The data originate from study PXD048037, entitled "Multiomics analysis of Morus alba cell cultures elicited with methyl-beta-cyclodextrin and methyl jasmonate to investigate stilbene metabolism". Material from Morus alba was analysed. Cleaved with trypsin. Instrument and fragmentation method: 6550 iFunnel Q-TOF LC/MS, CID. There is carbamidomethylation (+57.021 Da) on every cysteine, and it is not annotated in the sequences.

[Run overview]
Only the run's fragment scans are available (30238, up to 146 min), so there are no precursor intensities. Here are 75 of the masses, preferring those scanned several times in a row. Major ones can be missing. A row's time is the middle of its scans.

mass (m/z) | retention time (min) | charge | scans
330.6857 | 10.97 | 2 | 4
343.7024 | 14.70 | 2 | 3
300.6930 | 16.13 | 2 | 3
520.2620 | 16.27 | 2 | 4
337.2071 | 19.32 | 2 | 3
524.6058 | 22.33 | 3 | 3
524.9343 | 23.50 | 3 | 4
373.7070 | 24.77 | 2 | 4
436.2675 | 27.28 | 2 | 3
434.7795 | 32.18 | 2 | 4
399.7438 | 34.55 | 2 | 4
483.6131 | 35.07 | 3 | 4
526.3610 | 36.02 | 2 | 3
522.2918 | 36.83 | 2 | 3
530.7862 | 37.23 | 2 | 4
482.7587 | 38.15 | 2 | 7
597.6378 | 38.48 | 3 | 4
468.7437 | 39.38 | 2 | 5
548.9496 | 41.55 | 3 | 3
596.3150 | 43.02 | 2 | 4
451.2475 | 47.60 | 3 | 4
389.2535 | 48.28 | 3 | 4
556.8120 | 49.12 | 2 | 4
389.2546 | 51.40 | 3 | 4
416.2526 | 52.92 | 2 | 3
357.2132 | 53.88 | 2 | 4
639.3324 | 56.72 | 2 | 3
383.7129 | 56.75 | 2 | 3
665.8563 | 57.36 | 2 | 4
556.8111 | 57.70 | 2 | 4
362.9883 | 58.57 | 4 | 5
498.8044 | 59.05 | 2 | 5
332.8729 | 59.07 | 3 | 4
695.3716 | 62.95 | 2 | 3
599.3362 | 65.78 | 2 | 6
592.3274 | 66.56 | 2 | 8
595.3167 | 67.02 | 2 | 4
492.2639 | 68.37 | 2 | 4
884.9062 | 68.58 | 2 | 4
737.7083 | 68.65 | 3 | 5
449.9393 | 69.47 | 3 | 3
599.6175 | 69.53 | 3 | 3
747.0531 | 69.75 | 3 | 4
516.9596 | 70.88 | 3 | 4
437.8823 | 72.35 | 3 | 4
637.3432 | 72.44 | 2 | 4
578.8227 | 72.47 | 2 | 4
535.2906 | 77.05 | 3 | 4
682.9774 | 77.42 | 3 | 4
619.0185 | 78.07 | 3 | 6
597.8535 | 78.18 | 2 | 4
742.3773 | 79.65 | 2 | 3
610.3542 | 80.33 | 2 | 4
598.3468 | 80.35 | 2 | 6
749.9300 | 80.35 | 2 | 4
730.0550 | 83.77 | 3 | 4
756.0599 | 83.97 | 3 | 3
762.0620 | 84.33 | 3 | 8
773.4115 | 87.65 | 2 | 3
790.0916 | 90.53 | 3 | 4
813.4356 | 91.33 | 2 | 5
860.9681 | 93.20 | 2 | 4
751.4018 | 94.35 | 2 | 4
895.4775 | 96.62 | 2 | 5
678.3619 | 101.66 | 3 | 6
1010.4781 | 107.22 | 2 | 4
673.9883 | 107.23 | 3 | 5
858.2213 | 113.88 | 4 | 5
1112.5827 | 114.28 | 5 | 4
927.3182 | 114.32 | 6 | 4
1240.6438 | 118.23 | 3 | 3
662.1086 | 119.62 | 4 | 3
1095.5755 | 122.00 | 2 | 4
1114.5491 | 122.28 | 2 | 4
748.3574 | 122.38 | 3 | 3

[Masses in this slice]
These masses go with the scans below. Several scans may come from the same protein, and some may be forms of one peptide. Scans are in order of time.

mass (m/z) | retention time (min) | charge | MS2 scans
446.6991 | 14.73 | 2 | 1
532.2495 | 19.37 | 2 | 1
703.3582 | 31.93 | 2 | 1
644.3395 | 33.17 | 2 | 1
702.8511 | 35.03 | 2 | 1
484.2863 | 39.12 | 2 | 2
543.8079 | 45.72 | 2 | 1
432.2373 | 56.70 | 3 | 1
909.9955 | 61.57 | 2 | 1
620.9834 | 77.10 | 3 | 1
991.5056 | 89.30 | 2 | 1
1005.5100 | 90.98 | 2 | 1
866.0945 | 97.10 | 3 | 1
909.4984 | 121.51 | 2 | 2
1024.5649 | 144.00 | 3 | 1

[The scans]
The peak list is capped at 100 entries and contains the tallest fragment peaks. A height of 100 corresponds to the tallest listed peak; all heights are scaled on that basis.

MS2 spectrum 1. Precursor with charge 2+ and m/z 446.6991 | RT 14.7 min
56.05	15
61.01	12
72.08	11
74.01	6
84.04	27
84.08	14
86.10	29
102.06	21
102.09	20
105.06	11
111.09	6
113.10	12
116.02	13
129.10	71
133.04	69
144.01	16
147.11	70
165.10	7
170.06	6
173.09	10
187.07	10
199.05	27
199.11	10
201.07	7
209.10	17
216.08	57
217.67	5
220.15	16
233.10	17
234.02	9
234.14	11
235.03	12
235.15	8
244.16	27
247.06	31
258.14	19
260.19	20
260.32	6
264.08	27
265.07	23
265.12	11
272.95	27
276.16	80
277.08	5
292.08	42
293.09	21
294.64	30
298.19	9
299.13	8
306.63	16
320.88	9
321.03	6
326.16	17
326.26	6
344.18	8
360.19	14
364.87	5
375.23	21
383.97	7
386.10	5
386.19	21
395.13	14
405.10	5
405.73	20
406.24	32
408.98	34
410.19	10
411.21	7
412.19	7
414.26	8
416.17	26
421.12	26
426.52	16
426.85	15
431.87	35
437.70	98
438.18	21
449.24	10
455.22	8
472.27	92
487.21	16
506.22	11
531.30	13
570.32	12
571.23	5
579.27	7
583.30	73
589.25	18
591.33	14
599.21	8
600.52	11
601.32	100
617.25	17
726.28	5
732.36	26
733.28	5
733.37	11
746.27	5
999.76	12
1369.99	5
Peak labels: 72.08: immonium V; 84.04: immonium E-H2O; 102.06: immonium E; 129.10: y1-H2O; 133.04: a1; 147.11: y1; 258.14: y2-H2O; 264.08: a2; 276.16: y2; 292.08: b2; 375.23: y3; 421.12: b3; 437.70: prec-H2O²⁺; 438.18: prec-NH3²⁺; 472.27: y4; 583.30: y5-H2O; 589.25: a5; 601.32: y5; 617.25: b5; 732.36: y6; 746.27: b6
Possible sequences:
  CMEPVEK [99%]
Protein: Heat shock 70 kDa protein 4 (L484_026318, W9R8D4, Morus notabilis)

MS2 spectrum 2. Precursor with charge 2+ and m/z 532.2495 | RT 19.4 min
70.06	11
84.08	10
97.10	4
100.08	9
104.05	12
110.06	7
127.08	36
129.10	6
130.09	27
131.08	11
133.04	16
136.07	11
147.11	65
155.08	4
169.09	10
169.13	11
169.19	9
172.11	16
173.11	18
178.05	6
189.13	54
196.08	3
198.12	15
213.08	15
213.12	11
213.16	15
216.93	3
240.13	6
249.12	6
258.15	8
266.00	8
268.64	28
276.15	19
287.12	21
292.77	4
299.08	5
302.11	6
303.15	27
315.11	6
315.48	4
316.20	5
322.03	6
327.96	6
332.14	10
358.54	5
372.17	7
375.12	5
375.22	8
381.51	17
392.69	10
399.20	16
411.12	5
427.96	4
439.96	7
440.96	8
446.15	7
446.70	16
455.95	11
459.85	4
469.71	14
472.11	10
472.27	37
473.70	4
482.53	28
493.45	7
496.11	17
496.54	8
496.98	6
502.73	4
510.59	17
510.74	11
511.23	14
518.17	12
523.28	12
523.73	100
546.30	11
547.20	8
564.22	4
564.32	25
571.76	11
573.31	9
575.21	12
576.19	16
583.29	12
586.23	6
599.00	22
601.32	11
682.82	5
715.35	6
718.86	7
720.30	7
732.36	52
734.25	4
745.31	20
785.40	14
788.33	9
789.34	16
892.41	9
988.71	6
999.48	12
Relative to scan 1, the neutral mass is about 171.10 Da heavier. Recurring here: scan 1's y1, y2, y3, y4, y5 and y6. Shifted by that mass: that scan's b5 to 788.33 (b6 here).
Peak labels: 70.06: immonium P; 104.05: immonium M; 130.09: y1-NH3; 133.04: immonium C(cam); 147.11: y1; 172.11: b1; 258.15: y2-H2O; 276.15: y2; 315.11: b2-NH3; 332.14: b2; 375.22: y3; 446.15: b3-NH3; 446.70: y7²⁺; 472.27: y4; 518.17: int CMEP; 523.73: prec-NH3²⁺; 601.32: y5; 715.35: y6-NH3; 732.36: y6; 788.33: b6; 892.41: y7
Possible sequences:
  [+43.0058]-KCMEPVEK [70%]
  K[+43.0058]CMEPVEK [20%]
The doubt is over which residue is modified.
Protein: Heat shock 70 kDa protein 4 (L484_026318, W9R8D4, Morus notabilis)

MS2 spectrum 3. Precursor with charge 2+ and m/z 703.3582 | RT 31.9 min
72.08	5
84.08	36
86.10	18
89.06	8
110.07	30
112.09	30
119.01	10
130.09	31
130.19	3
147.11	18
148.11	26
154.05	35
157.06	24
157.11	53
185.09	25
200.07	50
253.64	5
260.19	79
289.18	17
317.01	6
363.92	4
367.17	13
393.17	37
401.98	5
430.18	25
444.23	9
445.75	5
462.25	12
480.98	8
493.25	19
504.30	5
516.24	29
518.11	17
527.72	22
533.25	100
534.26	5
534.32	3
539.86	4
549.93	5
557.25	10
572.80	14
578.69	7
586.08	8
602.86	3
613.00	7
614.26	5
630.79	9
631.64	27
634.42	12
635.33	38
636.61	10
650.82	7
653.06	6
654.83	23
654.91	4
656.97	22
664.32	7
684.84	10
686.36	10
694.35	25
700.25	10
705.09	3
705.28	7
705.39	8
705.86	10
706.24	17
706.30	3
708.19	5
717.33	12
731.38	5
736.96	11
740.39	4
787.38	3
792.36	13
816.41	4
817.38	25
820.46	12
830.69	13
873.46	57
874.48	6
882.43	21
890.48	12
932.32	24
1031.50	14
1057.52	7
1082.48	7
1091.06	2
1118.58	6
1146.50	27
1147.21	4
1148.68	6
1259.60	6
Peak labels: 84.08: immonium K-NH3; 86.10: immonium L/I; 112.09: immonium R-NH3; 130.09: y1-NH3; 260.19: y2; 444.23: y4-H2O; 462.25: y4; 516.24: b9²⁺; 533.25: b4; 694.35: prec-H2O²⁺; 717.33: b6; 816.41: b7; 873.46: y8; 1031.50: b9; 1146.50: b10; 1259.60: b11
Possible sequences:
  RFNDPSVQSDIK [99%]
Protein: Heat shock 70 kDa protein 4 (L484_026318, W9R8D4, Morus notabilis)

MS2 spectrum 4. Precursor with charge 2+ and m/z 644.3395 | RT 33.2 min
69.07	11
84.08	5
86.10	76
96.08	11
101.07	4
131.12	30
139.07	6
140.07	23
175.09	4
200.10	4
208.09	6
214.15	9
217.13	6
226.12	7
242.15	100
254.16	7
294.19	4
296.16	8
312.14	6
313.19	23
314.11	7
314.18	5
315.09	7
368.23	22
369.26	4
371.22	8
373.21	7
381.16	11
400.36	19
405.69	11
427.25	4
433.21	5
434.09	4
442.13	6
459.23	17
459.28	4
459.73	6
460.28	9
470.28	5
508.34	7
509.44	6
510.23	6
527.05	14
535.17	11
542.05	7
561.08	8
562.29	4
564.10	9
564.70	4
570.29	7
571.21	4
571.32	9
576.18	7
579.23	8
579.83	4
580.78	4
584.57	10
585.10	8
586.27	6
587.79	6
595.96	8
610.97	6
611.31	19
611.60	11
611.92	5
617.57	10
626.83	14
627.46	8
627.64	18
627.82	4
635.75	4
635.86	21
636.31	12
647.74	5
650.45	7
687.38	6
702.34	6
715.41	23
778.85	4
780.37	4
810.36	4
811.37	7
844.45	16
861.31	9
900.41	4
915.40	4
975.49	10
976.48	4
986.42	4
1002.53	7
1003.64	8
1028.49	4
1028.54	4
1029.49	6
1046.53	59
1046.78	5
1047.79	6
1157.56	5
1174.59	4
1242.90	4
Peak labels: 86.10: immonium L/I; 242.15: b2; 296.16: b3-NH3; 313.19: b3; 459.28: y4; 587.79: y10²⁺; 715.41: y6; 811.37: b7-H2O; 844.45: y7; 900.41: b8; 975.49: y8; 1028.49: b9; 1029.49: y9-NH3; 1046.53: y9; 1157.56: y10-NH3; 1174.59: y10
Possible sequences:
  LQAMEQQAQLK [99%]
Protein: Putative transcription factor PosF21 (L484_019401, W9SFG5, Morus notabilis)

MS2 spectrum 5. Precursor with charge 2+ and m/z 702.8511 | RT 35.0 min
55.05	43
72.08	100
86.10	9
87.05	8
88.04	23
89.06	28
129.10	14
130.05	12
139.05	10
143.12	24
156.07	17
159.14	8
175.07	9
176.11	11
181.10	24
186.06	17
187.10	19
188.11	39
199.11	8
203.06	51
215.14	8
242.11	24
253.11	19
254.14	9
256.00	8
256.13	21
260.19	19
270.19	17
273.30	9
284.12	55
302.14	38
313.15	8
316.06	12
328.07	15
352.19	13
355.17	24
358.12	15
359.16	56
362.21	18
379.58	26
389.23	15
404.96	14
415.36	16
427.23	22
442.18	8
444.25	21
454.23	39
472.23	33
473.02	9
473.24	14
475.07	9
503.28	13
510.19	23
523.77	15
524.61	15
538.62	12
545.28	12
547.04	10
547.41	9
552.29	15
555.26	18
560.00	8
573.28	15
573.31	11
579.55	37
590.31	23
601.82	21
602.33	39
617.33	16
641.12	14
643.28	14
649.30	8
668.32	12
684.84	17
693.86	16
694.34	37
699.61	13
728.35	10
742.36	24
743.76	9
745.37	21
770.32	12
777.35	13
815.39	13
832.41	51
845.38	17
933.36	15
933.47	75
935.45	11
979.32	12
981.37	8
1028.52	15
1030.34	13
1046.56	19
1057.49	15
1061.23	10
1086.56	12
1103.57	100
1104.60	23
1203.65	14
Peak labels: 72.08: immonium V; 86.10: immonium L/I; 88.04: a1; 175.07: a2; 203.06: b2; 215.14: int LT; 284.12: b3-H2O; 359.16: b4; 444.25: a5; 454.23: b5-H2O; 472.23: b5; 503.28: y4; 523.77: y9²⁺; 552.29: y10²⁺; 573.28: b6; 601.82: y11²⁺; 617.33: y5; 693.86: prec-H2O²⁺; 694.34: prec-NH3²⁺; 728.35: y6-NH3; 745.37: y6; 815.39: y7-NH3; 832.41: y7; 933.47: y8; 1028.52: y9-H2O; 1046.56: y9; 1086.56: y10-NH3; 1103.57: y10
Possible sequences:
  DSVGLTSQNNELK [99%]
Protein: Putative transcription factor PosF21 (L484_019401, W9SFG5, Morus notabilis)

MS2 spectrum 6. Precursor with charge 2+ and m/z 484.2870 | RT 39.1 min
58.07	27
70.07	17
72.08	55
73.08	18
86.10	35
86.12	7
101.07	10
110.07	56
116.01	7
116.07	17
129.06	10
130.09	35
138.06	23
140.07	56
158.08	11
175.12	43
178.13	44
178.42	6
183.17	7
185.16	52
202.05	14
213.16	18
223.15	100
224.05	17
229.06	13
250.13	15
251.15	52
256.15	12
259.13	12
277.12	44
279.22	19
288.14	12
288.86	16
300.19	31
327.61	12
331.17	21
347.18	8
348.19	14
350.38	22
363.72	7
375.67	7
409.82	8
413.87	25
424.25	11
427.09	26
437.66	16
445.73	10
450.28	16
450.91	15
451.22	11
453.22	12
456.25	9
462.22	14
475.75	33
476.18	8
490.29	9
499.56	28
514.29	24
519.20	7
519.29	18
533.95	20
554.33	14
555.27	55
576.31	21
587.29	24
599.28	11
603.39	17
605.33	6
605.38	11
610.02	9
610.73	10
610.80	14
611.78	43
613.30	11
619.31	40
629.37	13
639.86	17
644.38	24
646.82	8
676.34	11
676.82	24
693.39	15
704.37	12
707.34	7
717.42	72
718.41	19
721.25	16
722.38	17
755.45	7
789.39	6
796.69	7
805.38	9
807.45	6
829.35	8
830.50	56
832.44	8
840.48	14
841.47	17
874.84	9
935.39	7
Peak labels: 86.10: immonium L/I; 110.07: immonium H; 223.15: a2; 251.15: b2; 347.18: b3-H2O; 490.29: y4; 603.39: y5; 717.42: y6; 830.50: y7
Possible sequences:
  HLNITLTR [40%]
  other [60%]
Protein: Heat shock 70 kDa protein, mitochondrial (L484_014800, W9SKK5, Morus notabilis), if the peptide is right

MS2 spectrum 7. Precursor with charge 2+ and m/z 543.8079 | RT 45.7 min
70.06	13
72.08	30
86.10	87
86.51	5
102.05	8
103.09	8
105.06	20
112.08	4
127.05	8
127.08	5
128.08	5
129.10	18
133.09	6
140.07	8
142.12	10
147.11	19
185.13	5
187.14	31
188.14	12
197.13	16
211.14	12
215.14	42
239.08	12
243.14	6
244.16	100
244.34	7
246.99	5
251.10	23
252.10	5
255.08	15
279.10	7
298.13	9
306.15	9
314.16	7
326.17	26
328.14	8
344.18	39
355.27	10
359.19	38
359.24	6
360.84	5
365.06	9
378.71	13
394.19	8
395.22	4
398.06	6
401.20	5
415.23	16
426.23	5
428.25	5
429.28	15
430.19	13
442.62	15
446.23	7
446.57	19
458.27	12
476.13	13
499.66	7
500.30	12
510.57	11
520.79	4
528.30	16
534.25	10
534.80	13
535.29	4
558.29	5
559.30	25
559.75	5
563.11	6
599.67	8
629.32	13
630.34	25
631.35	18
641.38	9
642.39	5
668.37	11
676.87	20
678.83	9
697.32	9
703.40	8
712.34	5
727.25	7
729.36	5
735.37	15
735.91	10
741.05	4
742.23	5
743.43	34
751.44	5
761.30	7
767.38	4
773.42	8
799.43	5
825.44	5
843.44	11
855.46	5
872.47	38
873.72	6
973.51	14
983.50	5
Peak labels: 70.06: immonium P; 86.10: immonium L/I; 102.05: immonium E; 147.11: y1; 185.13: int IA; 187.14: a2; 197.13: b2-H2O; 215.14: b2; 244.16: y2; 326.17: b3-H2O; 344.18: b3; 359.19: y3; 446.23: y4; 528.30: b5; 534.80: prec-H2O²⁺; 535.29: prec-NH3²⁺; 559.30: y5; 630.34: y6; 641.38: b6; 743.43: y7; 825.44: b8-H2O; 843.44: b8; 872.47: y8; 973.51: y9
Possible sequences:
  LTEIALSDPK [99%]
Protein: Putative transcription factor PosF21 (L484_019401, W9SFG5, Morus notabilis)

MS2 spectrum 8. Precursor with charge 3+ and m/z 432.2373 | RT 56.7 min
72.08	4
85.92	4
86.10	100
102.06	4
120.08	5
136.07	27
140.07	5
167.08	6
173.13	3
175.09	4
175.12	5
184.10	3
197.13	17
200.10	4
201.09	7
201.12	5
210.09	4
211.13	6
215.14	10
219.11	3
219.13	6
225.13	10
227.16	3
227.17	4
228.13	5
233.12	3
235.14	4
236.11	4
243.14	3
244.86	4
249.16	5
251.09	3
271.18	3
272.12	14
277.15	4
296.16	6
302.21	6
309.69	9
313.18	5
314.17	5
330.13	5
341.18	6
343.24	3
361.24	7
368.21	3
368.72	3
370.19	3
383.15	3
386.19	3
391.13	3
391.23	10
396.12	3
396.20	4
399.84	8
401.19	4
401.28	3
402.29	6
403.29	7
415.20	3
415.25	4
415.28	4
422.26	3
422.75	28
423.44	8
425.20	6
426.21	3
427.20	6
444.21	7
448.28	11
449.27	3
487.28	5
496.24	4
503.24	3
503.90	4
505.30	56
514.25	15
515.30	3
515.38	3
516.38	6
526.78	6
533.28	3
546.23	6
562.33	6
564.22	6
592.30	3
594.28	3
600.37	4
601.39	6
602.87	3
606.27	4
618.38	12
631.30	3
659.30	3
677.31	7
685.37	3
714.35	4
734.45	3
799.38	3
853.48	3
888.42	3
Peak labels: 86.10: immonium L/I; 102.06: a1; 136.07: immonium Y; 215.14: a2; 225.13: b2-H2O; 243.14: b2; 272.12: int AEA; 296.16: b3-H2O; 309.69: y6²⁺; 314.17: b3; 343.24: y3-H2O; 361.24: y3; 425.20: b4-H2O; 448.28: y4; 487.28: y5-H2O; 496.24: b5-H2O; 505.30: y5; 514.25: b5; 526.78: y10²⁺; 600.37: y6-H2O; 618.38: y6; 659.30: b6-H2O; 677.31: b6
Possible sequences:
  EIAEAYLGSTIK [99%]
Protein: Heat shock 70 kDa protein 4 (L484_026318, W9R8D4, Morus notabilis)

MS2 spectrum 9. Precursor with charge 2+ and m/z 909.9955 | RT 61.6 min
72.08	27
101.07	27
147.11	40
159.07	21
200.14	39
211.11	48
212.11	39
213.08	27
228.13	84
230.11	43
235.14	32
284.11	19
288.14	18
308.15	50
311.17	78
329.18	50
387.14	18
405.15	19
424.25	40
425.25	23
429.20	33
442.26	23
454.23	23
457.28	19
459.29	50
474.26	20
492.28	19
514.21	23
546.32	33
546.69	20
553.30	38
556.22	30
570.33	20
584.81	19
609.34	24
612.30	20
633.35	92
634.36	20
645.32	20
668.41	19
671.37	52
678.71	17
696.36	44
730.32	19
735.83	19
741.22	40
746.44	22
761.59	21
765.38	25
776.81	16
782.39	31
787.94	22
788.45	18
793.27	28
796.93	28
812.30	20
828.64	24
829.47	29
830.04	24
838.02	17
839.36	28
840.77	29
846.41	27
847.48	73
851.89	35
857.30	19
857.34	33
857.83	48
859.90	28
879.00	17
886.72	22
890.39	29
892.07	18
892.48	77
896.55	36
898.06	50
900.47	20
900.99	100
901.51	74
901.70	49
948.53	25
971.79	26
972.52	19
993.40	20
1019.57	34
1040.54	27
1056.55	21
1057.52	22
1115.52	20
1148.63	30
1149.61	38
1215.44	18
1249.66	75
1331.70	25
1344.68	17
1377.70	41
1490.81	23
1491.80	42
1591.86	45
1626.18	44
Peak labels: 72.08: immonium V; 147.11: y1; 200.14: a2; 211.11: b2-NH3; 228.13: b2; 311.17: b3-H2O; 329.18: b3; 424.25: y8²⁺; 425.25: b4-NH3; 442.26: b4; 457.28: y4-H2O; 546.32: y5; 553.30: b5-NH3; 570.33: b5; 633.35: y6; 671.37: b6; 746.44: y7; 782.39: b7-H2O; 829.47: y8-H2O; 847.48: y8; 900.99: prec-H2O²⁺; 948.53: y9; 972.52: b9; 1019.57: y10; 1148.63: y11; 1249.66: y12; 1344.68: b13; 1377.70: y13; 1490.81: y14; 1591.86: y15
Possible sequences:
  VQTLQTEATTLSAQVTK [99%]
Protein: Putative transcription factor PosF21 (L484_019401, W9SFG5, Morus notabilis)

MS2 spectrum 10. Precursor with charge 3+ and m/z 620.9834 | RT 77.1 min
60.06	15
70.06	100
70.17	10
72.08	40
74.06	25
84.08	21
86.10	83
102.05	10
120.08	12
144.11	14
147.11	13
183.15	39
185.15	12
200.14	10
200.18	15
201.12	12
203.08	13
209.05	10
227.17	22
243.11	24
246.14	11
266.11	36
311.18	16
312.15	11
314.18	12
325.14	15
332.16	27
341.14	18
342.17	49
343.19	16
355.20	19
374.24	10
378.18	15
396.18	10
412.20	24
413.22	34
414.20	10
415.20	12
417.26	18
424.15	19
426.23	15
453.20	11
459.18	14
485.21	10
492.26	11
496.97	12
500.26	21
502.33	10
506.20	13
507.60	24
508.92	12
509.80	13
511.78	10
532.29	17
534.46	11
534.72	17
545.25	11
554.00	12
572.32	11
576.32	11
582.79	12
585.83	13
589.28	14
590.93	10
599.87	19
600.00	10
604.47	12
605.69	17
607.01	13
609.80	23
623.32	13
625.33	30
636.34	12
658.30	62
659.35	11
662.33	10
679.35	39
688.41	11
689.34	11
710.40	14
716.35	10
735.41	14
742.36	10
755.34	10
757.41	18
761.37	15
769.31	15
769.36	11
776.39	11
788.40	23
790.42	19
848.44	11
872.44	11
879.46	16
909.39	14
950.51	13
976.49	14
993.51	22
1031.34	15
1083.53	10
Peak labels: 70.06: immonium P; 72.08: immonium V; 86.10: immonium L/I; 243.11: b2; 314.18: a3; 342.17: b3; 396.18: b4-NH3; 413.22: b4; 417.26: y3; 426.23: int PINT; 532.29: y4; 658.30: b6; 659.35: y11²⁺; 662.33: y5-NH3; 679.35: y5; 716.35: y12-NH3²⁺; 755.34: b7; 879.46: y7; 976.49: y8-NH3; 993.51: y8; 1083.53: b10
Possible sequences:
  NQVAMNPINTVFDAK[+43.0058]R [90%]
Protein: Heat shock 70 kDa protein 4 (L484_026318, W9R8D4, Morus notabilis)

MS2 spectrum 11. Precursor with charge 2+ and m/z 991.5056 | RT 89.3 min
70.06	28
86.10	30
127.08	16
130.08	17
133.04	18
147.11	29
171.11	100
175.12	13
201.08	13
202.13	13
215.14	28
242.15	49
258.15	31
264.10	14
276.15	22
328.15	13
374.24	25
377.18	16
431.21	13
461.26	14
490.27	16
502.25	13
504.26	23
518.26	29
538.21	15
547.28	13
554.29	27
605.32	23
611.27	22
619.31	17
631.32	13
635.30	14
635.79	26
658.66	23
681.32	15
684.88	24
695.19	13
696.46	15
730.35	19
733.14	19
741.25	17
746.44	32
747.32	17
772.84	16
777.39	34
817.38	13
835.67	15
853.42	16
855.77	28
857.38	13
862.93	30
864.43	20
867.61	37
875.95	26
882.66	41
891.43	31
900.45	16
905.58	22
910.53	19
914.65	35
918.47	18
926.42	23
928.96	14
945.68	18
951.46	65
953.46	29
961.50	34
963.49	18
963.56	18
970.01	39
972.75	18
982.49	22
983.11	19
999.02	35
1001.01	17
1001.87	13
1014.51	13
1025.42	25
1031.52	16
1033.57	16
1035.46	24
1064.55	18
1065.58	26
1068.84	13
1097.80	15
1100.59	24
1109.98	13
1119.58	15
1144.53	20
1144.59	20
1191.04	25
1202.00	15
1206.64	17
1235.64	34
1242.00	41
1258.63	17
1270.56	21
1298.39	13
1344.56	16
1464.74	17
Peak labels: 86.10: immonium L/I; 147.11: y1; 171.11: b2; 242.15: b3; 258.15: y2-H2O; 276.15: y2; 490.27: a5; 504.26: y4; 518.26: b5; 605.32: y5; 619.31: b6; 730.35: b7-NH3; 777.39: y7; 864.43: y8; 900.45: b8-H2O; 918.47: b8; 951.46: y9; 982.49: prec-H2O²⁺; 1014.51: b9-NH3; 1064.55: y10; 1100.59: b10-H2O; 1235.64: y11; 1258.63: b12-H2O; 1464.74: y13
Possible sequences:
  GLAEFTQK[+43.0058]LSSATTDLEK [90%]
Protein: ATP synthase subunit delta', mitochondrial (L484_008025, W9QU14, Morus notabilis)

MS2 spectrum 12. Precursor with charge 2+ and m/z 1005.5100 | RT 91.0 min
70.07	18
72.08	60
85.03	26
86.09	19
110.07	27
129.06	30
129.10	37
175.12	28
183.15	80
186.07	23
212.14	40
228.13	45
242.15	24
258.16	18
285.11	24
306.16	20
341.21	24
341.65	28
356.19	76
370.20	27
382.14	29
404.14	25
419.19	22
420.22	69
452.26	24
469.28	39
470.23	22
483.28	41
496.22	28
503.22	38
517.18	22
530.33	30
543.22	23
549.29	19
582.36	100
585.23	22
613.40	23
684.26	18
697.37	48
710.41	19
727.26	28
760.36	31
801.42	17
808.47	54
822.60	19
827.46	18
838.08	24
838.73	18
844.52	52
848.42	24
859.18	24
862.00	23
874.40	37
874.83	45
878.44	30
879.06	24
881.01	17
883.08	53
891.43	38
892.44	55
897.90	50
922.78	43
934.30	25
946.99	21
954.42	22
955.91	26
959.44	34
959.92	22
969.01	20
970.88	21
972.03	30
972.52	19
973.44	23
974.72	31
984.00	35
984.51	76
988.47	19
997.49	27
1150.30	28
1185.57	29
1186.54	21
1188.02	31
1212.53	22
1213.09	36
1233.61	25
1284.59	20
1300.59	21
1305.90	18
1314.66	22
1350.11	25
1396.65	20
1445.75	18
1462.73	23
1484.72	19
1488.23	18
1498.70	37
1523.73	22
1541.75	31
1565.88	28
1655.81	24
Peak labels: 72.08: immonium V; 86.09: immonium L/I; 228.13: b2; 356.19: b3; 420.22: y3; 469.28: b4; 582.36: b5; 710.41: b6; 760.36: y6-NH3; 874.40: y7-NH3; 891.43: y7; 972.52: b8; 1185.57: y9; 1233.61: b10; 1300.59: y10; 1523.73: y12-H2O; 1541.75: y12
Possible sequences:
  VQQLLQDFFNGK[+43.0058]ELCK [80%]
  VQQLLQDFFNGKELCK[+43.0058] [5%]
The doubt is over which residue is modified.
Protein: Heat shock 70 kDa protein 4 (L484_026318, W9R8D4, Morus notabilis)

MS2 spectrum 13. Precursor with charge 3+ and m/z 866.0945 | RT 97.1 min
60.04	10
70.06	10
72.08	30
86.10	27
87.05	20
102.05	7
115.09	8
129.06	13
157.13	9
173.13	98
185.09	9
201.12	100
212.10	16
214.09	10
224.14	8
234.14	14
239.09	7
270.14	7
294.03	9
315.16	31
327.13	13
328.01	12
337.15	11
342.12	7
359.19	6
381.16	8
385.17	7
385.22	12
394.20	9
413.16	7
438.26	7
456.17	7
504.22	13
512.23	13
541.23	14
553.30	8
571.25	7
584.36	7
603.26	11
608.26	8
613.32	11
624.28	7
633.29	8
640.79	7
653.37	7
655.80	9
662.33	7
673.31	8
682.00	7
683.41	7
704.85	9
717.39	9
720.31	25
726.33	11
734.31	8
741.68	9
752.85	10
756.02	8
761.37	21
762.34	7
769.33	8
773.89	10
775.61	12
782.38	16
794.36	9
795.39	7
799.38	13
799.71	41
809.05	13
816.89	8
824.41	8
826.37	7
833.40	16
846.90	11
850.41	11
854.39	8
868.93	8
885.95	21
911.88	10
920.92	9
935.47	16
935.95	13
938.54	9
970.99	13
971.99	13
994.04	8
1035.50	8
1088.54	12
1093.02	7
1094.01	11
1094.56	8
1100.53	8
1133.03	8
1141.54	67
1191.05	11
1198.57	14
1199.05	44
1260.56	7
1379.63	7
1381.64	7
Peak labels: -
Possible sequences: no confident match

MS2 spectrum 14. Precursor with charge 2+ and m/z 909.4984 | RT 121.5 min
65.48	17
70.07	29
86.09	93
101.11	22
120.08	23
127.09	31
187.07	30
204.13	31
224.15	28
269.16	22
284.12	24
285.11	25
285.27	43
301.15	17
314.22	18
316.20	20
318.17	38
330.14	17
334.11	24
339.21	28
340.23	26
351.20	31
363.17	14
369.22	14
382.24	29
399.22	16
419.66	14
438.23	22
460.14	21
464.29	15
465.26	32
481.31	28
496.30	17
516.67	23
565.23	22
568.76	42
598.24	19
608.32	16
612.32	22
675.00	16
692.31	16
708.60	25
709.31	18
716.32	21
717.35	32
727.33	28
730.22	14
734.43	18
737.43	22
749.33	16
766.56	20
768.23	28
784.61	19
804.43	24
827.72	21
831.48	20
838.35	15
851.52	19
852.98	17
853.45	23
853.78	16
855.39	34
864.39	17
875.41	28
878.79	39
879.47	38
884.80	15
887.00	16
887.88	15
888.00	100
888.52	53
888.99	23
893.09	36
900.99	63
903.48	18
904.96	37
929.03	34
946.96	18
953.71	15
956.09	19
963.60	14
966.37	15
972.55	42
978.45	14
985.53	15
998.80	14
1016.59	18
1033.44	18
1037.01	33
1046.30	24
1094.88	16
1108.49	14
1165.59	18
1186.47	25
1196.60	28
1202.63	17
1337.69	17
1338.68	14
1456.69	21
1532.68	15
Peak labels: -
Possible sequences: no reliable match

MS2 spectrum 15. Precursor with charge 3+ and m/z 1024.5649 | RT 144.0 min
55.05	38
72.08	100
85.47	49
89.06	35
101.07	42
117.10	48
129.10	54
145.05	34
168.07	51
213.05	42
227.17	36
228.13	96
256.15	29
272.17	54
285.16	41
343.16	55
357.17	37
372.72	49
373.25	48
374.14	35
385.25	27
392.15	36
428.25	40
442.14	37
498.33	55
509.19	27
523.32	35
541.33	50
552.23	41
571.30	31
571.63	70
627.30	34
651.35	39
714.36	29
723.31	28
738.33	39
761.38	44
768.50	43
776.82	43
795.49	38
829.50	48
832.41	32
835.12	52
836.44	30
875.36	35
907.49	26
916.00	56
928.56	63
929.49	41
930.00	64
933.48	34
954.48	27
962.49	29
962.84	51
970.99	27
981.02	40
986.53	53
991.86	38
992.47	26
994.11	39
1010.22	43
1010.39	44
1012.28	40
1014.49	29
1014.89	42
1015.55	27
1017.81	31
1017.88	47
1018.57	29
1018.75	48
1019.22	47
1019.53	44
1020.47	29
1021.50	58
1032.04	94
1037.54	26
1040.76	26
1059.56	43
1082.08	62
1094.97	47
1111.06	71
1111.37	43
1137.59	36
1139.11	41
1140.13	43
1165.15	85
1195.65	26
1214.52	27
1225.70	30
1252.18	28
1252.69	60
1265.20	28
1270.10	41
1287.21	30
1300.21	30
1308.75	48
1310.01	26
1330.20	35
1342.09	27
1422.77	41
Peak labels: 72.08: immonium V; 101.07: immonium Q; 228.13: b2; 272.17: y2; 343.16: b3; 385.25: y3; 795.49: b7; 829.50: y7; 928.56: y8; 1018.57: prec-H2O³⁺; 1032.04: y20²⁺; 1139.11: y22²⁺; 1195.65: y23²⁺; 1252.18: y24²⁺; 1252.69: y24²⁺ 13C; 1300.21: y25-NH3²⁺; 1308.75: y25²⁺; 1422.77: y27²⁺
Possible sequences:
  VQDLLLLDVTPLSLGIETAGGVMTVLIPR plus a potassium ion in place of a proton (+37.956 Da), site not determined [15%]
  VQDLLLLDVTPLSLGLETAGGVMTVLIPR plus a potassium ion in place of a proton (+37.956 Da), site not determined [15%]
  other [70%]
These differ only by I and L, which have the same mass.
Protein: Heat shock 70 kDa protein 4 (L484_026318, W9R8D4, Morus notabilis), if the peptide is right

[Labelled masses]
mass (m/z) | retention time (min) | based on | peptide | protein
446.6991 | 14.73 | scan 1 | CMEPVEK | Heat shock 70 kDa protein 4 (W9R8D4)
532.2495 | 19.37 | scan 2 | [+43.0058]-KCMEPVEK (site uncertain) | Heat shock 70 kDa protein 4 (W9R8D4)
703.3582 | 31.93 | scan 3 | RFNDPSVQSDIK | Heat shock 70 kDa protein 4 (W9R8D4)
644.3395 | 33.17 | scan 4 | LQAMEQQAQLK | Putative transcription factor PosF21 (W9SFG5)
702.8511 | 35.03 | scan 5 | DSVGLTSQNNELK | Putative transcription factor PosF21 (W9SFG5)
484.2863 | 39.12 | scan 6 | HLNITLTR (only a guess) | Heat shock 70 kDa protein, mitochondrial (W9SKK5), if the peptide is right
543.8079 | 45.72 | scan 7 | LTEIALSDPK | Putative transcription factor PosF21 (W9SFG5)
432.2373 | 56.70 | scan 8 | EIAEAYLGSTIK | Heat shock 70 kDa protein 4 (W9R8D4)
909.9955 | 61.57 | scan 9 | VQTLQTEATTLSAQVTK | Putative transcription factor PosF21 (W9SFG5)
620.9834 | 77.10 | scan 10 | NQVAMNPINTVFDAK[+43.0058]R | Heat shock 70 kDa protein 4 (W9R8D4)
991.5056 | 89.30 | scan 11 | GLAEFTQK[+43.0058]LSSATTDLEK | ATP synthase subunit delta', mitochondrial (W9QU14)
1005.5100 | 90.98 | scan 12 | VQQLLQDFFNGK[+43.0058]ELCK (site uncertain) | Heat shock 70 kDa protein 4 (W9R8D4)
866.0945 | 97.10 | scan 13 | not assigned | -
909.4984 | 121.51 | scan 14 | not assigned | -
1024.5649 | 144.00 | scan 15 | VQDLLLLDVTPLSLGIETAGGVMTVLIPR with a potassium ion in place of a proton (+37.956 Da) (unlocalised) (only a guess) | Heat shock 70 kDa protein 4 (W9R8D4), if the peptide is right

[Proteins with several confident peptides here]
- Scans 1, 2, 3, 8, 10 and 12: 6 peptides of Heat shock 70 kDa protein 4 (L484_026318, W9R8D4, Morus notabilis). These scans cover residues 60-75, 80-91, 133-144, 318-325 and 352-367 of its 648 residues. Scan 15 may belong here too.
- Scans 4, 5, 7 and 9: 4 peptides of Putative transcription factor PosF21 (L484_019401, W9SFG5, Morus notabilis). These scans cover residues 368-377, 407-423, 427-439 and 442-452 of its 546 residues.